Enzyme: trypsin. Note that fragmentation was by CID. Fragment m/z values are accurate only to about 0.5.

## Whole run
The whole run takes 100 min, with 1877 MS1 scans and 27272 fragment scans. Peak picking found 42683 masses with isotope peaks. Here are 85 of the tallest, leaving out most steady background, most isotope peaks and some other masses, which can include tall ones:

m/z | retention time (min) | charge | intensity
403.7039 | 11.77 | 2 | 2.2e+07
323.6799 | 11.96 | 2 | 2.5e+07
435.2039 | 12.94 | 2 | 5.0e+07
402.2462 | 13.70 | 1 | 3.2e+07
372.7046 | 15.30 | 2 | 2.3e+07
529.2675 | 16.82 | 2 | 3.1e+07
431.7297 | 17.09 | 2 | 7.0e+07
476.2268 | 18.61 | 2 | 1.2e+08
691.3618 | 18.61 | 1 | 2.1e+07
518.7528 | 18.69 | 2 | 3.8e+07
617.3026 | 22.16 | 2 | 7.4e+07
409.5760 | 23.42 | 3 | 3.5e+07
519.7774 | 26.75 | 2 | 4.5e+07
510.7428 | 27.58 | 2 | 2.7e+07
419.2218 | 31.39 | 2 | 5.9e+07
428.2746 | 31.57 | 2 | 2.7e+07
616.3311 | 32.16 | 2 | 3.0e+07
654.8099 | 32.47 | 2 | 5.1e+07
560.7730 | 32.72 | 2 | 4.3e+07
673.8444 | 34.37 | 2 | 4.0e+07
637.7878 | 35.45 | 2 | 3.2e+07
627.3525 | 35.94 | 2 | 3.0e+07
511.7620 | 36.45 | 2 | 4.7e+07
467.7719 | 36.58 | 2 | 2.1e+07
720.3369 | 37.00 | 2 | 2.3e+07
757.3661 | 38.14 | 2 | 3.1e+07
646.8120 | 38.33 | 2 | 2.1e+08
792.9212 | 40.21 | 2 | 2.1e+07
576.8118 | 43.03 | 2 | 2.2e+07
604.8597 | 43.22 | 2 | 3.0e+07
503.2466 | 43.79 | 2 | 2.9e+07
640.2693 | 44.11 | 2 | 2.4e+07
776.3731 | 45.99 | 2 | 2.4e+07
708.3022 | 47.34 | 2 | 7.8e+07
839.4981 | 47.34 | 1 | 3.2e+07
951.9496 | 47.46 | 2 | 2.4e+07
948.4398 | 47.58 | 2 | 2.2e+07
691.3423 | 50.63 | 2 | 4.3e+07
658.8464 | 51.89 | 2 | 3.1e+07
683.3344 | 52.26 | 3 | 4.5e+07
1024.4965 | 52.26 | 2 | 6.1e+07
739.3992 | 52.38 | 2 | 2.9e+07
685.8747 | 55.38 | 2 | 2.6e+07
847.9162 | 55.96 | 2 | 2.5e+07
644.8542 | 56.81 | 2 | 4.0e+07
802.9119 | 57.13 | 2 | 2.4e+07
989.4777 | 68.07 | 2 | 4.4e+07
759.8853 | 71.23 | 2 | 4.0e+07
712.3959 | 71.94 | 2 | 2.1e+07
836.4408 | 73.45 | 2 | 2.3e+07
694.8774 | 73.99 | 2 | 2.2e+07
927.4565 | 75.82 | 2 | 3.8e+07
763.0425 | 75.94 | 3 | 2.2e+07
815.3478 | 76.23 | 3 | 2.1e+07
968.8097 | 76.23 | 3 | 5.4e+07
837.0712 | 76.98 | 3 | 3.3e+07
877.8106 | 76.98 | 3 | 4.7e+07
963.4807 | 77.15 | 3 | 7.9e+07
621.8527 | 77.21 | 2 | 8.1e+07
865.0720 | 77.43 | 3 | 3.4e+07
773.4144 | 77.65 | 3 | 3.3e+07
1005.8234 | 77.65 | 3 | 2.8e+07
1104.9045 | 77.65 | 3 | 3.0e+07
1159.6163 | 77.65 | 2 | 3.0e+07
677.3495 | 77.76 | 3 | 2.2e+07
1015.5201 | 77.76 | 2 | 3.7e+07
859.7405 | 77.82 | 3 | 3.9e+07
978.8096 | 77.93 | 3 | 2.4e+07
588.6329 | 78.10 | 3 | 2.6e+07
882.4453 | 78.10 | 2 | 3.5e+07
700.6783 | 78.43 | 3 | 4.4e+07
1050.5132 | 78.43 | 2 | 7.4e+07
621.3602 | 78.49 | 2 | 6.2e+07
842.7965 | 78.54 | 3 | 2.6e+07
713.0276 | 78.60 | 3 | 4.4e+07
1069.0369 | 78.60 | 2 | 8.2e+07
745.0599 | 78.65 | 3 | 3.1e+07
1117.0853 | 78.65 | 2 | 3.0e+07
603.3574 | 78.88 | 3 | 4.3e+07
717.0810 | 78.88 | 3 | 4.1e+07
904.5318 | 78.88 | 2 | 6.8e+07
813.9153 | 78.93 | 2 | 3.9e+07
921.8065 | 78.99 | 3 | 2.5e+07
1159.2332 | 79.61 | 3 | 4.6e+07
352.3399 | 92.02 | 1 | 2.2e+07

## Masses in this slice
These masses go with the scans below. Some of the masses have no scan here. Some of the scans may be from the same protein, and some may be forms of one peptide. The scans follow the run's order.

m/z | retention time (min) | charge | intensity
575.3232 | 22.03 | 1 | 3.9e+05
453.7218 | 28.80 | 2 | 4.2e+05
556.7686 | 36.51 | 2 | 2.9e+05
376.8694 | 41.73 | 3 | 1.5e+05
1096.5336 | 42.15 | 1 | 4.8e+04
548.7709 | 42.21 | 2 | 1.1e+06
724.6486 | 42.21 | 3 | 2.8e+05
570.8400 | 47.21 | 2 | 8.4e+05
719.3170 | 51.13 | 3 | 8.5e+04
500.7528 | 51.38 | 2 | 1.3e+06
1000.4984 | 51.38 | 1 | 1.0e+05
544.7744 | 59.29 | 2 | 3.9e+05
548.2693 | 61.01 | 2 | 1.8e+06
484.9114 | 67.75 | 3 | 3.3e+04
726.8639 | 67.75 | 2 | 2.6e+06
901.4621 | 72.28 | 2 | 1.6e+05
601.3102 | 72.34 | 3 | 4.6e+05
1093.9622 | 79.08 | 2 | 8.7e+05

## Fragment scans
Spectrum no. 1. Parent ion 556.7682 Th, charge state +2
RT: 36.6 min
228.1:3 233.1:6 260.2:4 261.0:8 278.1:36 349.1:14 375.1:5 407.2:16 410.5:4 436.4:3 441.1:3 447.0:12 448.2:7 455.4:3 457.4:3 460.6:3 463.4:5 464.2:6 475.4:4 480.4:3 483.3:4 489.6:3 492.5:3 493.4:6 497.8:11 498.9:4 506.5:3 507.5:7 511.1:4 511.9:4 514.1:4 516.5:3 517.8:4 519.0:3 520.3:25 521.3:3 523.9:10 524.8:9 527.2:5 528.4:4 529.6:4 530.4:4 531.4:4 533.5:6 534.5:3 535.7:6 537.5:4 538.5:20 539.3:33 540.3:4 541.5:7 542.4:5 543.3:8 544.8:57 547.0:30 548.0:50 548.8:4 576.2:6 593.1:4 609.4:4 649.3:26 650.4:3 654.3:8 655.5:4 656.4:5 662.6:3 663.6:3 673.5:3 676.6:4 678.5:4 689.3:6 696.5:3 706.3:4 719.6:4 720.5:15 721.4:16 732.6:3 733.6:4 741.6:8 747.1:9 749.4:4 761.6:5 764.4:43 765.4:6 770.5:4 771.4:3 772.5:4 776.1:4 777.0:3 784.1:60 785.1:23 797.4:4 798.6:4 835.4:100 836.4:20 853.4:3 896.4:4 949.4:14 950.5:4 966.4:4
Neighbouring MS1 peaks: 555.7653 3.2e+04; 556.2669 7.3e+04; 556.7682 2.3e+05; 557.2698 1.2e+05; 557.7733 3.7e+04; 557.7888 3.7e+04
Ions assigned: 407.2 = y3 +M[Oxidation]IK | 520.3 = y4 +I | 649.3 = y5 +E | 764.4 = y6 +D | 835.4 = y7 +A | 949.4 = y8 +N | 278.1 = b2 +YN | 349.1 = b3 +A | 464.2 = b4 +D | 593.1 = b5 +E | 706.3 = b6 +I | 853.4 = b7 +M[Oxidation] | 966.4 = b8 +I | 261.0 = b2-17 | 447.0 = b4-17 | 689.3 = b6-17 | 548.0 = precursor-18^2 | 521.3 = y4 isotope | 650.4 = y5 isotope | 765.4 = y6 isotope | 836.4 = y7 isotope | 950.5 = y8 isotope
Candidate sequences:
#1 YNADEIM[Oxidation]IK 99%
Protein: Metal-dependent carboxypeptidase (SAMN02745229_03509, A0A1M6DD44, Butyrivibrio fibrisolvens)

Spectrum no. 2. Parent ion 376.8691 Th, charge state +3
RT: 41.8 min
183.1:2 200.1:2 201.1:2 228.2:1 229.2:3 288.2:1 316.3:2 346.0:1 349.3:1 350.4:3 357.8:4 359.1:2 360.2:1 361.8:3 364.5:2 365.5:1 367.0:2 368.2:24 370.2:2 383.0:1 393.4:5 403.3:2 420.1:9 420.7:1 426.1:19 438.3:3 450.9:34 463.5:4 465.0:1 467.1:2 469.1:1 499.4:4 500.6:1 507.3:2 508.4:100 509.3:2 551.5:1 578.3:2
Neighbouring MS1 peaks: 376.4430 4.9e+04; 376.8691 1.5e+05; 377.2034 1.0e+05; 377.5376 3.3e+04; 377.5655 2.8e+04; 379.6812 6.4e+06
Ions assigned: 438.3 = y3 +YKK | 393.4 = y6^2 +SFL | 450.9 = y7^2 +D | 508.4 = y8^2 +D | 229.2 = b2 +ID | 499.4 = y8-18^2
Candidate sequences:
#1 IDDSFLYKK 95%
Protein: Metal-dependent carboxypeptidase (SAMN02745229_03509, A0A1M6DD44, Butyrivibrio fibrisolvens)

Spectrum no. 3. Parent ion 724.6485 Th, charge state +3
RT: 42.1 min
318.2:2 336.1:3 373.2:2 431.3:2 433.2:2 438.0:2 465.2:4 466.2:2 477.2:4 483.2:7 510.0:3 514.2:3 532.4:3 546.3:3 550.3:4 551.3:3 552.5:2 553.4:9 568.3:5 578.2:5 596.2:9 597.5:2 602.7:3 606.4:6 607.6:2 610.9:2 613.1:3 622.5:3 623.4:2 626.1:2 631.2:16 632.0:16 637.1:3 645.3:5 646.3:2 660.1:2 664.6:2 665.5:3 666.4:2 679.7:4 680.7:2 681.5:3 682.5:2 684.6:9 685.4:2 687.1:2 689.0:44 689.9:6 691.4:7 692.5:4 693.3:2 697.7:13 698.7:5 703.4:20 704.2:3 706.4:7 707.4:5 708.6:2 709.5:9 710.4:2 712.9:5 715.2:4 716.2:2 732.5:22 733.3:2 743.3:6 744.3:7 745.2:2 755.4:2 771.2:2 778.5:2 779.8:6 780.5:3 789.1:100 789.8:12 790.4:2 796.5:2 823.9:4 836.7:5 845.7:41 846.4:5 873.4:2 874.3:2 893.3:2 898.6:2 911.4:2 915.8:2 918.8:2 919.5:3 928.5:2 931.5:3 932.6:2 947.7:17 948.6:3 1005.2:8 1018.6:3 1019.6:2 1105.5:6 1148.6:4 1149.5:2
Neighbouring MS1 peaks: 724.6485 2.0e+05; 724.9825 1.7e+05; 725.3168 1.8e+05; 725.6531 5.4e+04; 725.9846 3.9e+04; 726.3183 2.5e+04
Ions assigned: 477.2 = y4 | 606.4 = y5 +E | 743.3 = y6 +H | 874.3 = y7 +M | 931.5 = y8 +G | 1018.6 = y9 +S | 1105.5 = y10 +S | 553.4 = y10^2 | 631.2 = y12^2 +GV | 689.0 = y13^2 +N[Deamidated] | 732.5 = y14^2 +S | 789.1 = y15^2 +L | 845.7 = y16^2 +I | 947.7 = y18^2 +GM[Oxidation] | 1005.2 = y19^2 +D | 336.1 = b3 +YDG | 483.2 = b4 +M[Oxidation] | 596.2 = b5 +I | 709.5 = b6 +L | 607.6 = y5 isotope | 710.4 = b6 isotope | 932.6 = y8 isotope | 1019.6 = y9 isotope
Candidate sequences:
#1 YDGM[Oxidation]ILSN[Deamidated]GVSSGMHESQSR 99%
Protein: Metal-dependent carboxypeptidase (SAMN02745229_03509, A0A1M6DD44, Butyrivibrio fibrisolvens)

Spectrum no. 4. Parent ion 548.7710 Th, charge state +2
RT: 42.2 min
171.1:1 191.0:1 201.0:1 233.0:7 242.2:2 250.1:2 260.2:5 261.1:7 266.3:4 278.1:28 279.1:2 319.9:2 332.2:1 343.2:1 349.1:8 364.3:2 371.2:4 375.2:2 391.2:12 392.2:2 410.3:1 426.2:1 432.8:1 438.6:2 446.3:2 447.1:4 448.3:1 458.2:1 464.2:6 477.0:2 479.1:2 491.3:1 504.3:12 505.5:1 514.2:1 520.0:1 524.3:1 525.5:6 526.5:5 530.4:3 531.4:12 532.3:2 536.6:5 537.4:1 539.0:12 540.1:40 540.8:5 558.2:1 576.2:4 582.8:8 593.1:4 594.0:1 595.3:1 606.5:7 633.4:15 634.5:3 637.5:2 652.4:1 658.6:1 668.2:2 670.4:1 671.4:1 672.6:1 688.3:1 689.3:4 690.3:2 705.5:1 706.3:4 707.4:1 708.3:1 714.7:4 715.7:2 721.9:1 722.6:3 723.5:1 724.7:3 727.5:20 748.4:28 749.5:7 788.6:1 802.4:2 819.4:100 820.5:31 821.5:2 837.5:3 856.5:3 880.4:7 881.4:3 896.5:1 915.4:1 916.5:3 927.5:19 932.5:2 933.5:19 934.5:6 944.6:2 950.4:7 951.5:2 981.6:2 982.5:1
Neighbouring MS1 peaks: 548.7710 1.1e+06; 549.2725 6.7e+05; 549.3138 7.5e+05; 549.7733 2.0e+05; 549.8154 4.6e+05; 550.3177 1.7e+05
Compared with scan 1, the neutral mass is about 15.99 Da lighter. Shared peaks include scan 1's b2, b3, b4, b5 and b6. Shifted by that mass: scan 1's b8 to 950.4, y3 to 391.2, y4 to 504.3, y5 to 633.4, y6 to 748.4.
Ions assigned: 391.2 = y3 +MIK | 504.3 = y4 +I | 633.4 = y5 +E | 748.4 = y6 +D | 819.4 = y7 +A | 933.5 = y8 +N | 278.1 = b2 +YN | 349.1 = b3 +A | 464.2 = b4 +D | 593.1 = b5 +E | 706.3 = b6 +I | 950.4 = b8 +MI | 242.2 = y2-18 | 916.5 = y8-17 | 261.1 = b2-17 | 447.1 = b4-17 | 576.2 = b5-17 | 689.3 = b6-17 | 540.1 = precursor-18^2 | 392.2 = y3 isotope | 505.5 = y4 isotope | 594.0 = b5 isotope | 634.5 = y5 isotope | 690.3 = b6-17 isotope | 707.4 = b6 isotope | 749.5 = y6 isotope | 820.5 = y7 isotope | 934.5 = y8 isotope | 951.5 = b8 isotope
Candidate sequences:
#1 YNADEIMIK 99%
Protein: Metal-dependent carboxypeptidase (SAMN02745229_03509, A0A1M6DD44, Butyrivibrio fibrisolvens)

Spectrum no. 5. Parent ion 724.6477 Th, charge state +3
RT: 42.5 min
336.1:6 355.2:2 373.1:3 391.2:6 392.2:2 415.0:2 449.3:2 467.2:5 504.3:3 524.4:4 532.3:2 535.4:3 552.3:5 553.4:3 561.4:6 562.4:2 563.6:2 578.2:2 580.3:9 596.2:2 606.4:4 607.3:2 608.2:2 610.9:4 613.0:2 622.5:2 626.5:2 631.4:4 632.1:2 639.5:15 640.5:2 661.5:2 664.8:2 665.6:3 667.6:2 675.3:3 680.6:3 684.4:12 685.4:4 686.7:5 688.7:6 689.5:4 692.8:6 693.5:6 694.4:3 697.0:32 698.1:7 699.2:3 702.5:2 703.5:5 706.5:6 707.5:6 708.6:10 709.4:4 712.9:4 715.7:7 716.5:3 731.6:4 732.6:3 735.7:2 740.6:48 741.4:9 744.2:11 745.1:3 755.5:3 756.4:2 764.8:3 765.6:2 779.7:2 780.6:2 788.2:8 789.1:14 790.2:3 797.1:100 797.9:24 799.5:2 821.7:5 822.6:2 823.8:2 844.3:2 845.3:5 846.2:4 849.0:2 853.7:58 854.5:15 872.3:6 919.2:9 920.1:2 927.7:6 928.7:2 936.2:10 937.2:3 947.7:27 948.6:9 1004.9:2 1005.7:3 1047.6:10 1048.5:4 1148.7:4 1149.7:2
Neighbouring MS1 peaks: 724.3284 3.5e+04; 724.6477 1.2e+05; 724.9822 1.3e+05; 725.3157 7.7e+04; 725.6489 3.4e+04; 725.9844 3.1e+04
Ions assigned: 391.2 = y3 +Q[Deamidated]SR | 744.2 = y6 +HES | 697.0 = y13^2 | 740.6 = y14^2 +S | 797.1 = y15^2 +L | 853.7 = y16^2 +I | 919.2 = y17^2 +M | 947.7 = y18^2 +G | 336.1 = b3 +YDG | 467.2 = b4 +M | 580.3 = b5 +I | 693.5 = b6 +L | 392.2 = y3 isotope | 694.4 = b6 isotope | 745.1 = y6 isotope
Candidate sequences:
#1 YDGMILSNGVSSGM[Oxidation]HESQ[Deamidated]SR 65%
#2 YDGMILSN[Deamidated]GVSSGM[Oxidation]HESQSR 30%
Protein: Metal-dependent carboxypeptidase (SAMN02745229_03509, A0A1M6DD44, Butyrivibrio fibrisolvens)

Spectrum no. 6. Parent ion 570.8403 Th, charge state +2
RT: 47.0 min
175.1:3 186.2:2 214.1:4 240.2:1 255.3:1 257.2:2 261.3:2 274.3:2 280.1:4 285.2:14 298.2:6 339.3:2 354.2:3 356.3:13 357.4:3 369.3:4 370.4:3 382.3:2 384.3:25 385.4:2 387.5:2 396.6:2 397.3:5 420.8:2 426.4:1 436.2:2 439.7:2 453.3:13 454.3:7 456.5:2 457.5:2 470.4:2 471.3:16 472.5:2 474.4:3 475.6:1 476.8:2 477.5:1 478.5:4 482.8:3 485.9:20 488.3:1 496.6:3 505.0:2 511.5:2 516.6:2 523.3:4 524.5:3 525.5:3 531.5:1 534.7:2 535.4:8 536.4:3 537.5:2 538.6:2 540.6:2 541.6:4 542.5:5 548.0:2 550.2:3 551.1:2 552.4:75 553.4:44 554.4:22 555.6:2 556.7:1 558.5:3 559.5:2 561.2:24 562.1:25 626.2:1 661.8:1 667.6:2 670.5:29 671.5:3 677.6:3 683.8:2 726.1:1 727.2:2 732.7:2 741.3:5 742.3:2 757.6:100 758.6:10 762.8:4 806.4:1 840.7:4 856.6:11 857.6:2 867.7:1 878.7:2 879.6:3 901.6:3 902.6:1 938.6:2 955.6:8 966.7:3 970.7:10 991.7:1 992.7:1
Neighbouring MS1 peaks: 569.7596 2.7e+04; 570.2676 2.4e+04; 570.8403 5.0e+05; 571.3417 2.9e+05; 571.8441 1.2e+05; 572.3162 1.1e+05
Ions assigned: 175.1 = y1 +R | 474.4 = y4 +SLV | 670.5 = y6 +VP | 757.6 = y7 +S | 856.6 = y8 +V | 970.7 = y9 +N | 485.9 = y9^2 | 535.4 = y10^2 +V | 285.2 = b3 +AVN | 384.3 = b4 +V | 471.3 = b5 +S | 966.7 = b10 | 369.3 = y3-18 | 453.3 = b5-18 | 552.4 = b6-18 | 356.3 = a4 | 562.1 = precursor-18^2 | 385.4 = b4 isotope | 472.5 = b5 isotope | 671.5 = y6 isotope | 758.6 = y7 isotope | 857.6 = y8 isotope
Candidate sequences:
#1 AVNVSVPSLVR 99%
Protein: Metal-dependent carboxypeptidase (SAMN02745229_03509, A0A1M6DD44, Butyrivibrio fibrisolvens)

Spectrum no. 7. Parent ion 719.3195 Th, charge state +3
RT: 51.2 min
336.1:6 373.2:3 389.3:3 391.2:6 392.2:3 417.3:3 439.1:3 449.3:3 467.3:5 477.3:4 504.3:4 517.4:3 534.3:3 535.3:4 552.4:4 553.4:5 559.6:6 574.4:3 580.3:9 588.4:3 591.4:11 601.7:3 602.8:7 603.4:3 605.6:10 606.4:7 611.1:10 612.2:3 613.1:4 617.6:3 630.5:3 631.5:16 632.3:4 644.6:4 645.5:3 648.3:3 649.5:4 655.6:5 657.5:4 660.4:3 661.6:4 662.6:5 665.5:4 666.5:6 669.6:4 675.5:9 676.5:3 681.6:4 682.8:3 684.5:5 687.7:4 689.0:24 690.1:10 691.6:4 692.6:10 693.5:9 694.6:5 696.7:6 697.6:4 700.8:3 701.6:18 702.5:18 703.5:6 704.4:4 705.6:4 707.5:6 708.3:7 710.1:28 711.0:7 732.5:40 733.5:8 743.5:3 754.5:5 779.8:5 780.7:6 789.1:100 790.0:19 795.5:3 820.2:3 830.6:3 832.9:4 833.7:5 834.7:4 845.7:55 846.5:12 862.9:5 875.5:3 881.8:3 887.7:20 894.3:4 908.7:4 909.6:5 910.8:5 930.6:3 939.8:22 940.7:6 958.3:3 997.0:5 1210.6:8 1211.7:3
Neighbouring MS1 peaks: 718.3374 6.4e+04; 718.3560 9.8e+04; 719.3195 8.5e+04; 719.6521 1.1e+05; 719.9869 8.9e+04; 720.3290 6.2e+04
Compared with scan 3, this peptide measures about 15.99 Da lighter. Recurring here: scan 3's y4, y6, y12^2, y13^2, y14^2, y15^2 and y16^2. Moved by the same mass, divided by the ion's charge: scan 3's b4 to 467.3, b5 to 580.3, y18^2 to 939.8.
Ions assigned: 477.3 = y4 | 743.5 = y6 +HE | 631.5 = y12^2 | 689.0 = y13^2 +N[Deamidated] | 732.5 = y14^2 +S | 789.1 = y15^2 +L | 845.7 = y16^2 +I | 939.8 = y18^2 +GM | 467.3 = b4 | 580.3 = b5 +I | 675.5 = b6-18 | 676.5 = b6-18 isotope
Candidate sequences:
#1 YDGMILSN[Deamidated]GVSSGMHESQSR 85%
Protein: Metal-dependent carboxypeptidase (SAMN02745229_03509, A0A1M6DD44, Butyrivibrio fibrisolvens)

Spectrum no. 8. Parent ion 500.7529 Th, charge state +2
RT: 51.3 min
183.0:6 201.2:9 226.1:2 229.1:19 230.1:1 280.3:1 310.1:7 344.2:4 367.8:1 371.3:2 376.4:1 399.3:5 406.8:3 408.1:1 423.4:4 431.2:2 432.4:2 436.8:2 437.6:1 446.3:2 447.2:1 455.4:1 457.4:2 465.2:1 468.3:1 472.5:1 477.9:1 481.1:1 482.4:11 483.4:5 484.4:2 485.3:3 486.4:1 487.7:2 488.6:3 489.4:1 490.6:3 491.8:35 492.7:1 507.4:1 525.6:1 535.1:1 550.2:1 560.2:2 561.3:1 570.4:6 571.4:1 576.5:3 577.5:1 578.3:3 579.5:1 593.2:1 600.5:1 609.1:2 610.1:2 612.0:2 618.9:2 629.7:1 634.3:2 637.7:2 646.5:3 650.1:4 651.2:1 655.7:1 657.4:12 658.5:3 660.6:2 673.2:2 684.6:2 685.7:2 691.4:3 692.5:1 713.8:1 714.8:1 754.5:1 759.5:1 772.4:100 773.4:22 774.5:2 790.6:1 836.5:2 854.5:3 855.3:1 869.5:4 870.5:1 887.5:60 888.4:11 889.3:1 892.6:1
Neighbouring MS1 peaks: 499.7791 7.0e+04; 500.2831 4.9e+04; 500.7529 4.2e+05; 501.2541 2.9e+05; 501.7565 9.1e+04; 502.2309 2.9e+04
Ions assigned: 310.1 = y2 +YK | 423.4 = y3 +L | 570.4 = y4 +F | 657.4 = y5 +S | 772.4 = y6 +D | 887.5 = y7 +D | 229.1 = b2 +ID | 344.2 = b3 +D | 431.2 = b4 +S | 578.3 = b5 +F | 691.4 = b6 +L | 854.5 = b7 +Y | 869.5 = y7-18 | 201.2 = a2 | 491.8 = precursor-18^2 | 571.4 = y4 isotope | 579.5 = b5 isotope | 658.5 = y5 isotope | 692.5 = b6 isotope | 773.4 = y6 isotope | 855.3 = b7 isotope | 888.4 = y7 isotope
Candidate sequences:
#1 IDDSFLYK 99%
Protein: Metal-dependent carboxypeptidase (SAMN02745229_03509, A0A1M6DD44, Butyrivibrio fibrisolvens)

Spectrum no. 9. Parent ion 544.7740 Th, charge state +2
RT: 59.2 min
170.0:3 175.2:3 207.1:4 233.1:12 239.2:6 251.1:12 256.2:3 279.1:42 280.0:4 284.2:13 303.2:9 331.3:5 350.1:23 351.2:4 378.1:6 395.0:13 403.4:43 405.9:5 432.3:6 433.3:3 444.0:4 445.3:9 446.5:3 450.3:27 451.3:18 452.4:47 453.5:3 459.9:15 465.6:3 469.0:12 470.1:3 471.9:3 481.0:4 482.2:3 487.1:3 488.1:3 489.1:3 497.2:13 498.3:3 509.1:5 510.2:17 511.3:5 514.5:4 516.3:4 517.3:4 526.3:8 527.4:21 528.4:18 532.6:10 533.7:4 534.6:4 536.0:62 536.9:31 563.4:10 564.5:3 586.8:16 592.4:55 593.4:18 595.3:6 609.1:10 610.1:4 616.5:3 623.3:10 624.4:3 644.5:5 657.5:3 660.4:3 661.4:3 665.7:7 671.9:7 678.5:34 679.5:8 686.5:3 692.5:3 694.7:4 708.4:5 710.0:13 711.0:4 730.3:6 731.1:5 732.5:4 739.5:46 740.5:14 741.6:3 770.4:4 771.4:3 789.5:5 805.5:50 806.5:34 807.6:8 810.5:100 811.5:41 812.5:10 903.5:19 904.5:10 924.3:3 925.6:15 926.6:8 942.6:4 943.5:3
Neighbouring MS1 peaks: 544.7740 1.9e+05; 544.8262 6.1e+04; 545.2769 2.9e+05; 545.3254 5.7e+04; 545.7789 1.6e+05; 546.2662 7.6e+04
Ions assigned: 331.3 = y3 +ALK | 445.3 = y4 +N | 592.4 = y5 +F | 739.5 = y6 +F | 810.5 = y7 +A | 925.6 = y8 +D | 279.1 = b2 +YD | 350.1 = b3 +A | 497.2 = b4 +F | 942.6 = b8 | 251.1 = a2 | 730.3 = a6 | 536.0 = precursor-18^2 | 351.2 = b3 isotope | 446.5 = y4 isotope | 498.3 = b4 isotope | 593.4 = y5 isotope | 740.5 = y6 isotope | 811.5 = y7 isotope | 926.6 = y8 isotope
Candidate sequences:
#1 YDAFFNALK 99%
Protein: Metal-dependent carboxypeptidase (SAMN02745229_03509, A0A1M6DD44, Butyrivibrio fibrisolvens)

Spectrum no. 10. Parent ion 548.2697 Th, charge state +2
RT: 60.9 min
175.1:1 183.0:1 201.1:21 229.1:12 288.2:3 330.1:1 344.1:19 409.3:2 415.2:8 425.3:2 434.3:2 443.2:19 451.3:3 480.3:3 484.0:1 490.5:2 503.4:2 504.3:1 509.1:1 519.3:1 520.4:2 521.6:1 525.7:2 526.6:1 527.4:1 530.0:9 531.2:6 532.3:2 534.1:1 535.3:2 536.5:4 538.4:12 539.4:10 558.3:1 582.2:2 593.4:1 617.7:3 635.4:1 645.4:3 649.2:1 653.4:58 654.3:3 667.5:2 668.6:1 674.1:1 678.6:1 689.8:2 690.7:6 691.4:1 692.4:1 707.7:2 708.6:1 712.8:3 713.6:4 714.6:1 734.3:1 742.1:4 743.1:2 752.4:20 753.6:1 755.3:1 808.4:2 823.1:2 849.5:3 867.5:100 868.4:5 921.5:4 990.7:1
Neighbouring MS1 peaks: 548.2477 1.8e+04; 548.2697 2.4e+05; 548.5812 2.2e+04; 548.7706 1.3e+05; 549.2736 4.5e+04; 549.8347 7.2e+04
Ions assigned: 288.2 = y2 +LR | 451.3 = y3 +Y | 538.4 = y4 +S | 653.4 = y5 +D | 752.4 = y6 +V | 867.5 = y7 +D | 229.1 = b2 +DI | 344.1 = b3 +D | 443.2 = b4 +V | 645.4 = b6 +DS | 808.4 = b7 +Y | 921.5 = b8 +L | 849.5 = y7-18 | 201.1 = a2 | 415.2 = a4 | 654.3 = y5 isotope | 753.6 = y6 isotope | 868.4 = y7 isotope
Candidate sequences:
#1 DIDVDSYLR 99%
Protein: Metal-dependent carboxypeptidase (SAMN02745229_03509, A0A1M6DD44, Butyrivibrio fibrisolvens)

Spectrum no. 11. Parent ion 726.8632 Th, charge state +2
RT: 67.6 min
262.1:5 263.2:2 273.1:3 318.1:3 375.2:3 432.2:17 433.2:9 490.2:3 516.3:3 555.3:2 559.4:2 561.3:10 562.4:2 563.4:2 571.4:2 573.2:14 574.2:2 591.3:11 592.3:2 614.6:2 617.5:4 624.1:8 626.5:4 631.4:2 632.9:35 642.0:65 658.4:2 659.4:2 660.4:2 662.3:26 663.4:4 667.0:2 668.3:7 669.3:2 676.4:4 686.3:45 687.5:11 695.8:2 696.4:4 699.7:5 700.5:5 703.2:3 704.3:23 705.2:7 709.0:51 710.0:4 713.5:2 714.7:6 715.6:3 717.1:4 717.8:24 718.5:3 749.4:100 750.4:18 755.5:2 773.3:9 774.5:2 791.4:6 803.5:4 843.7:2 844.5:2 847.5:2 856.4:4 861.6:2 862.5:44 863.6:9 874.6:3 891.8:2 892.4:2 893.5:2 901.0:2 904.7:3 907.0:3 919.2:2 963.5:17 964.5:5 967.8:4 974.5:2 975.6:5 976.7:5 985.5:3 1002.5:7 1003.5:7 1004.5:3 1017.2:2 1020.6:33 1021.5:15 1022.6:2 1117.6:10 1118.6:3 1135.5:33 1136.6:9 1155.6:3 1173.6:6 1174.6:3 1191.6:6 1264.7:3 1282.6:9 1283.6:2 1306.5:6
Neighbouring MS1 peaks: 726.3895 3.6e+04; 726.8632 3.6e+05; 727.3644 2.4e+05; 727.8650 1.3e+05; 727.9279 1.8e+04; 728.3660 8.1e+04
Ions assigned: 262.1 = y2 +DK | 375.2 = y3 +L | 432.2 = y4 +G | 561.3 = y5 +E | 662.3 = y6 +T | 749.4 = y7 +S | 862.5 = y8 +I | 963.5 = y9 +T | 1020.6 = y10 +G | 1135.5 = y11 +D | 1282.6 = y12 +F | 642.0 = y12^2 | 318.1 = b3 +GLF | 433.2 = b4 +D | 490.2 = b5 +G | 591.3 = b6 +T | 704.3 = b7 +I | 791.4 = b8 +S | 892.4 = b9 +T | 1191.6 = b12 +EGL | 1306.5 = b13 +D | 844.5 = y8-18 | 1002.5 = y10-18 | 1117.6 = y11-18 | 1264.7 = y12-18 | 632.9 = y12-18^2 | 573.2 = b6-18 | 686.3 = b7-18 | 773.3 = b8-18 | 1173.6 = b12-18 | 676.4 = a7 | 717.8 = precursor-18^2 | 562.4 = y5 isotope | 574.2 = b6-18 isotope | 592.3 = b6 isotope | 663.4 = y6 isotope | 687.5 = b7-18 isotope | 705.2 = b7 isotope | 750.4 = y7 isotope | 774.5 = b8-18 isotope | 863.6 = y8 isotope | 964.5 = y9 isotope | 1136.6 = y11 isotope | 1174.6 = b12-18 isotope | 1283.6 = y12 isotope
Candidate sequences:
#1 GLFDGTISTEGLDK 99%
Protein: Metal-dependent carboxypeptidase (SAMN02745229_03509, A0A1M6DD44, Butyrivibrio fibrisolvens)

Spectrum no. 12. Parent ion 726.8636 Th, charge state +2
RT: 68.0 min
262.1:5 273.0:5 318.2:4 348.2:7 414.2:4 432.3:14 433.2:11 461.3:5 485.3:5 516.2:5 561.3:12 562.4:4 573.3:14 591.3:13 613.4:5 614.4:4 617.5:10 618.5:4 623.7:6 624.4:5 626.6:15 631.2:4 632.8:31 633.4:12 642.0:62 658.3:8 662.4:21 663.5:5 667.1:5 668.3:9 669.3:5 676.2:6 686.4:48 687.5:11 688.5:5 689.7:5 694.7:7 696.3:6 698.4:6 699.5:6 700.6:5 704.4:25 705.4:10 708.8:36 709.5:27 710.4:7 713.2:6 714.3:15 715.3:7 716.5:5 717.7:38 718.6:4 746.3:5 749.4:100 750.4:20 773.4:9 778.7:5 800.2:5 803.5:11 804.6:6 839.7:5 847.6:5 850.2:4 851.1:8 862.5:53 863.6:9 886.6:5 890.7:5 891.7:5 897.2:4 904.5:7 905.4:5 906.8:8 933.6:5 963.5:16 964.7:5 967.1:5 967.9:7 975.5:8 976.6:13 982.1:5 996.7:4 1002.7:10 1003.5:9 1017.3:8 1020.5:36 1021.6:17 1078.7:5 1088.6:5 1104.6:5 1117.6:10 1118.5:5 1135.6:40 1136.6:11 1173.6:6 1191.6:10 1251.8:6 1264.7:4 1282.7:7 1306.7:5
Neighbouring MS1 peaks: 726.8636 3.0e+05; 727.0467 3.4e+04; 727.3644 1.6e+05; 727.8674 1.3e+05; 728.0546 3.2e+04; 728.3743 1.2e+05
The same precursor as scan 11 and at about the same time. Shared peaks include that scan's y6, y7, y8, y9, y10, y11, y12 and y12^2.
Ions assigned: 262.1 = y2 +DK | 432.3 = y4 +GL | 561.3 = y5 +E | 662.4 = y6 +T | 749.4 = y7 +S | 862.5 = y8 +I | 963.5 = y9 +T | 1020.5 = y10 +G | 1135.6 = y11 +D | 1282.7 = y12 +F | 642.0 = y12^2 | 698.4 = y13^2 +L | 318.2 = b3 +GLF | 433.2 = b4 +D | 591.3 = b6 +GT | 704.4 = b7 +I | 1191.6 = b12 | 1306.7 = b13 +D | 1117.6 = y11-18 | 1264.7 = y12-18 | 573.3 = b6-18 | 686.4 = b7-18 | 773.4 = b8-18 | 1173.6 = b12-18 | 717.7 = precursor-18^2 | 562.4 = y5 isotope | 663.5 = y6 isotope | 687.5 = b7-18 isotope | 705.4 = b7 isotope | 750.4 = y7 isotope | 863.6 = y8 isotope | 964.7 = y9 isotope | 1136.6 = y11 isotope
Candidate sequences:
#1 GLFDGTISTEGLDK 99%
Protein: Metal-dependent carboxypeptidase (SAMN02745229_03509, A0A1M6DD44, Butyrivibrio fibrisolvens)

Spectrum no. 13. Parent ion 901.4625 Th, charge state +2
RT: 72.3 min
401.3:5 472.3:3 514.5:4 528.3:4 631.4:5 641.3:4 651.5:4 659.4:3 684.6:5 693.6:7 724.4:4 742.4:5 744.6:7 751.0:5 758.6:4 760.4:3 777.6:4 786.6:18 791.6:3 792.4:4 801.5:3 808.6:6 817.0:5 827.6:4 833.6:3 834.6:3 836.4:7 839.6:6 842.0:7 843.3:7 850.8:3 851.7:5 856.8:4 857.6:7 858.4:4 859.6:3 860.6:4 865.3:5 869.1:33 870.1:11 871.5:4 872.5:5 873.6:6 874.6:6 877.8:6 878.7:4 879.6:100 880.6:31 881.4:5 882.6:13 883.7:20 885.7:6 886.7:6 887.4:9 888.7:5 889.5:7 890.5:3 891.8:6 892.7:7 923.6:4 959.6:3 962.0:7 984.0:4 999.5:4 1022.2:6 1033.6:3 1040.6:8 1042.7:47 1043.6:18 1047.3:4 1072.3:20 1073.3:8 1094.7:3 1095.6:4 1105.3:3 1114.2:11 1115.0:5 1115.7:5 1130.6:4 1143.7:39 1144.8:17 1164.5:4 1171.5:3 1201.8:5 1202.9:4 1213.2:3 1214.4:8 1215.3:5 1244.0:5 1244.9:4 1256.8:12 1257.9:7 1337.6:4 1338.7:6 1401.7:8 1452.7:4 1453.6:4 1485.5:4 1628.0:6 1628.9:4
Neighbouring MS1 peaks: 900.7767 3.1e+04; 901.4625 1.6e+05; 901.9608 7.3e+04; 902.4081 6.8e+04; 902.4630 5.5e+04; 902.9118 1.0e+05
Ions assigned: 401.3 = y3 +LIR | 514.5 = y4 +I | 651.5 = y5 +H | 879.6 = y7 +PM | 1042.7 = y8 +Y | 1143.7 = y9 +T | 1256.8 = y10 +L | 786.6 = y13^2 +ADE | 659.4 = b6 | 760.4 = b7 +T | 923.6 = b8 +Y | 1401.7 = b12 | 528.3 = b5-18 | 641.3 = b6-18 | 742.4 = b7-18 | 631.4 = a6 | 880.6 = y7 isotope | 1043.6 = y8 isotope | 1144.8 = y9 isotope | 1257.9 = y10 isotope
Candidate sequences:
#1 TEADELTYPMHILIR 99%
Protein: Metal-dependent carboxypeptidase (SAMN02745229_03509, A0A1M6DD44, Butyrivibrio fibrisolvens)

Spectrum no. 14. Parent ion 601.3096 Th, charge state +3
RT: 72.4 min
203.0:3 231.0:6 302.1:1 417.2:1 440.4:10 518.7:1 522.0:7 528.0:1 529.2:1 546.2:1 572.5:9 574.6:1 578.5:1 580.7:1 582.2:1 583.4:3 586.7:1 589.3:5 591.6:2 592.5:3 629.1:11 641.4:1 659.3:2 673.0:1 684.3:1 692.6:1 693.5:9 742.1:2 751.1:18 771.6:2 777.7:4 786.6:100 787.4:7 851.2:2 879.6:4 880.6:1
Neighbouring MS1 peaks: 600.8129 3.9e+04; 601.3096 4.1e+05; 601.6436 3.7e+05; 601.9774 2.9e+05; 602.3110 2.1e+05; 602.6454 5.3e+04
Ions assigned: 879.6 = y7 | 440.4 = y7^2 | 522.0 = y8^2 +Y | 572.5 = y9^2 +T | 629.1 = y10^2 +L | 693.5 = y11^2 +E | 751.1 = y12^2 +D | 786.6 = y13^2 +A | 231.0 = b2 +TE | 777.7 = y13-18^2 | 203.0 = a2 | 880.6 = y7 isotope
Candidate sequences:
#1 TEADELTYPMHILIR 99%
Protein: Metal-dependent carboxypeptidase (SAMN02745229_03509, A0A1M6DD44, Butyrivibrio fibrisolvens)

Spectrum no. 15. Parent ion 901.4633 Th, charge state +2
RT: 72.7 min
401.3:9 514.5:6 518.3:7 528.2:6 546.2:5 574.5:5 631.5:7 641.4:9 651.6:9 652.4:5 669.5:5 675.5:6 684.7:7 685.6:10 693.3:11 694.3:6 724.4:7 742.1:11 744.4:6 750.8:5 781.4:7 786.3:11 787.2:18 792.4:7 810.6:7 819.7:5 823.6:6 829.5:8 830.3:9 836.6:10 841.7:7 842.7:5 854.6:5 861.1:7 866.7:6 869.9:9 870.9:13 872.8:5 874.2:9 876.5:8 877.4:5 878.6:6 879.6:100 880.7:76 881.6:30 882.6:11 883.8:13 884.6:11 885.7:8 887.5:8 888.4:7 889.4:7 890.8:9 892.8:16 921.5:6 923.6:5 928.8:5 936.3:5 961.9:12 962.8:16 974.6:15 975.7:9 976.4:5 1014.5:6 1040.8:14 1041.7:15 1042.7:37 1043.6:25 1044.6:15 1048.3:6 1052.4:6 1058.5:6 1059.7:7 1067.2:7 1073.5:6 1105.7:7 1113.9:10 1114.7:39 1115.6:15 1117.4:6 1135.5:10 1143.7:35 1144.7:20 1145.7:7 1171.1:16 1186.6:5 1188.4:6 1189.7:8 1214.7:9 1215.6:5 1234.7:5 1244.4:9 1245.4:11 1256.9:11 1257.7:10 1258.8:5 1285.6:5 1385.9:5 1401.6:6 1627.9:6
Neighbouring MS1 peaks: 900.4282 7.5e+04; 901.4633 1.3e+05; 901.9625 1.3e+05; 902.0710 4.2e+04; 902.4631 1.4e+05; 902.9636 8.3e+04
Same precursor as scan 13 and at about the same time. Shared peaks include scan 13's b12, y3, y4, y5, y7, y8, y9 and y10.
Ions assigned: 401.3 = y3 +LIR | 514.5 = y4 +I | 651.6 = y5 +H | 879.6 = y7 +PM | 1042.7 = y8 +Y | 1143.7 = y9 +T | 1256.9 = y10 +L | 1385.9 = y11 +E | 546.2 = b5 | 923.6 = b8 +LTY | 1401.6 = b12 | 1627.9 = b14 +LI | 528.2 = b5-18 | 641.4 = b6-18 | 518.3 = a5 | 631.5 = a6 | 892.8 = precursor-18^2 | 1043.6 = y8 isotope | 1144.7 = y9 isotope | 1257.7 = y10 isotope
Candidate sequences:
#1 TEADELTYPMHILIR 99%
Protein: Metal-dependent carboxypeptidase (SAMN02745229_03509, A0A1M6DD44, Butyrivibrio fibrisolvens)

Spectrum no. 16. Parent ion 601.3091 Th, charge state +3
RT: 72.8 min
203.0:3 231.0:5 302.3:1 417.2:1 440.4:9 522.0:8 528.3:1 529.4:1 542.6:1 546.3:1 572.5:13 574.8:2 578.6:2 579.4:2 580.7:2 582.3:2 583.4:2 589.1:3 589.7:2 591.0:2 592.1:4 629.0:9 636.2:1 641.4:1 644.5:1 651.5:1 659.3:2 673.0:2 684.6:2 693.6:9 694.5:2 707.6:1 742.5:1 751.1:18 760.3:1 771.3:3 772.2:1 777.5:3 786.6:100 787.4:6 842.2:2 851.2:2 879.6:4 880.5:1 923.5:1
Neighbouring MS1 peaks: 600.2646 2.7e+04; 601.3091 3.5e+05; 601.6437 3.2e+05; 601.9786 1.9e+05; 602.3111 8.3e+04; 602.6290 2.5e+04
Same precursor as scan 14 and at about the same time. Recurring here: scan 14's y7, y7^2, y8^2, y9^2, y10^2, y11^2, y12^2 and y13^2.
Ions assigned: 879.6 = y7 | 440.4 = y7^2 | 522.0 = y8^2 +Y | 572.5 = y9^2 +T | 629.0 = y10^2 +L | 693.6 = y11^2 +E | 751.1 = y12^2 +D | 786.6 = y13^2 +A | 851.2 = y14^2 +E | 231.0 = b2 +TE | 777.5 = y13-18^2 | 203.0 = a2 | 880.5 = y7 isotope
Candidate sequences:
#1 TEADELTYPMHILIR 99%
Protein: Metal-dependent carboxypeptidase (SAMN02745229_03509, A0A1M6DD44, Butyrivibrio fibrisolvens)

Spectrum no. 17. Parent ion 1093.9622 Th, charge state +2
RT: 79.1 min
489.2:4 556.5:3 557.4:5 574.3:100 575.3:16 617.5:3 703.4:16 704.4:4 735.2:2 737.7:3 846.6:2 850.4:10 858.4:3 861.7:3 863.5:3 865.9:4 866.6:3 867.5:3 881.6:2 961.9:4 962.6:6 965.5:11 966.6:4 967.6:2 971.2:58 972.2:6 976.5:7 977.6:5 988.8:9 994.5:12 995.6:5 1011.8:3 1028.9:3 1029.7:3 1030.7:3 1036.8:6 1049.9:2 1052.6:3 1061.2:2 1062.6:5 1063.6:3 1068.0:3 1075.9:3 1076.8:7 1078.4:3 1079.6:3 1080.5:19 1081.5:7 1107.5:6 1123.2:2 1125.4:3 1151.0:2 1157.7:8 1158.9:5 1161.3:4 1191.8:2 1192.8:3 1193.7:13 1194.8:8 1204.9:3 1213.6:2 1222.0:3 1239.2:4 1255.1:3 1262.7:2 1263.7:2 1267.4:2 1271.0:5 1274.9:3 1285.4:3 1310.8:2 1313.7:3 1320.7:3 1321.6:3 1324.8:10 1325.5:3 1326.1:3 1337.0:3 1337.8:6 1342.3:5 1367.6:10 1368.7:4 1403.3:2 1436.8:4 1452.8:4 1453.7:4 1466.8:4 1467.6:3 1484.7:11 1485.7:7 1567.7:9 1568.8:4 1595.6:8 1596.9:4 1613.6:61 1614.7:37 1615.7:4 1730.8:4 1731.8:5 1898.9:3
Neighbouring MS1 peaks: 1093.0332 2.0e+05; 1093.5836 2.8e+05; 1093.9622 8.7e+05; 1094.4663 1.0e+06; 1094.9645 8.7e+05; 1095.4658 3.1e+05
Ions assigned: 574.3 = y5 | 703.4 = y6 +E | 850.4 = y7 +F | 965.5 = y8 +D | 1080.5 = y9 +D | 1193.7 = y10 +L | 1324.8 = y11 +M | 1567.7 = y13 +DQ | 1730.8 = y14 +Y | 865.9 = y14^2 | 971.2 = y16^2 +PI | 863.5 = b7 | 994.5 = b8 +M | 1107.5 = b9 +L | 1337.8 = b11 +DD | 1484.7 = b12 +F | 1613.6 = b13 +E | 1898.9 = b16 +PGM | 557.4 = y5-17 | 976.5 = b8-18 | 1595.6 = b13-18 | 575.3 = y5 isotope | 704.4 = y6 isotope | 977.6 = b8-18 isotope | 995.6 = b8 isotope | 1081.5 = y9 isotope | 1194.8 = y10 isotope | 1485.7 = b12 isotope | 1568.8 = y13 isotope | 1614.7 = b13 isotope | 1731.8 = y14 isotope
Candidate sequences:
#1 DMPIYDQMLDDFEPGMNR 99%
Protein: Metal-dependent carboxypeptidase (SAMN02745229_03509, A0A1M6DD44, Butyrivibrio fibrisolvens)

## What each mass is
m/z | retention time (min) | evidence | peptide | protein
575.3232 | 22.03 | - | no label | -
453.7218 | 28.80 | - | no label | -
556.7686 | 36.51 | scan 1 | YNADEIM[Oxidation]IK | Metal-dependent carboxypeptidase (A0A1M6DD44)
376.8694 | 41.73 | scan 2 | IDDSFLYKK | Metal-dependent carboxypeptidase (A0A1M6DD44)
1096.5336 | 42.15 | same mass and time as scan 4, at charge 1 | YNADEIMIK | Metal-dependent carboxypeptidase (A0A1M6DD44)
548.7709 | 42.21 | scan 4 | YNADEIMIK | Metal-dependent carboxypeptidase (A0A1M6DD44)
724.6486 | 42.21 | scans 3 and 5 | YDGM[Oxidation]ILSN[Deamidated]GVSSGMHESQSR | Metal-dependent carboxypeptidase (A0A1M6DD44)
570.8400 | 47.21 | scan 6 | AVNVSVPSLVR | Metal-dependent carboxypeptidase (A0A1M6DD44)
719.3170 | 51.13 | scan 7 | YDGMILSN[Deamidated]GVSSGMHESQSR | Metal-dependent carboxypeptidase (A0A1M6DD44)
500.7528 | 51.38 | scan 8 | IDDSFLYK | Metal-dependent carboxypeptidase (A0A1M6DD44)
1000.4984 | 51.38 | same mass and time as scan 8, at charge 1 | IDDSFLYK | Metal-dependent carboxypeptidase (A0A1M6DD44)
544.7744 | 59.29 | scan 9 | YDAFFNALK | Metal-dependent carboxypeptidase (A0A1M6DD44)
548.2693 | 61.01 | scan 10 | DIDVDSYLR | Metal-dependent carboxypeptidase (A0A1M6DD44)
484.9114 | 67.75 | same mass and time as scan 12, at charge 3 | GLFDGTISTEGLDK | Metal-dependent carboxypeptidase (A0A1M6DD44)
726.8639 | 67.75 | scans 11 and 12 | GLFDGTISTEGLDK | Metal-dependent carboxypeptidase (A0A1M6DD44)
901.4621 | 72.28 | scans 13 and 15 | TEADELTYPMHILIR | Metal-dependent carboxypeptidase (A0A1M6DD44)
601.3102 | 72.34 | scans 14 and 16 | TEADELTYPMHILIR | Metal-dependent carboxypeptidase (A0A1M6DD44)
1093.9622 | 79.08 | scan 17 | DMPIYDQMLDDFEPGMNR | Metal-dependent carboxypeptidase (A0A1M6DD44)

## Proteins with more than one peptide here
- Scans 1, 2, 3, 4, 5, 6, 7, 8, 9, 10, 11, 12, 13, 14, 15, 16 and 17: 10 peptides of Metal-dependent carboxypeptidase (SAMN02745229_03509, A0A1M6DD44, Butyrivibrio fibrisolvens). These scans cover residues 149-166, 169-177, 193-201, 278-297, 336-361, 367-380, 435-443 and 465-473 of its 498 residues.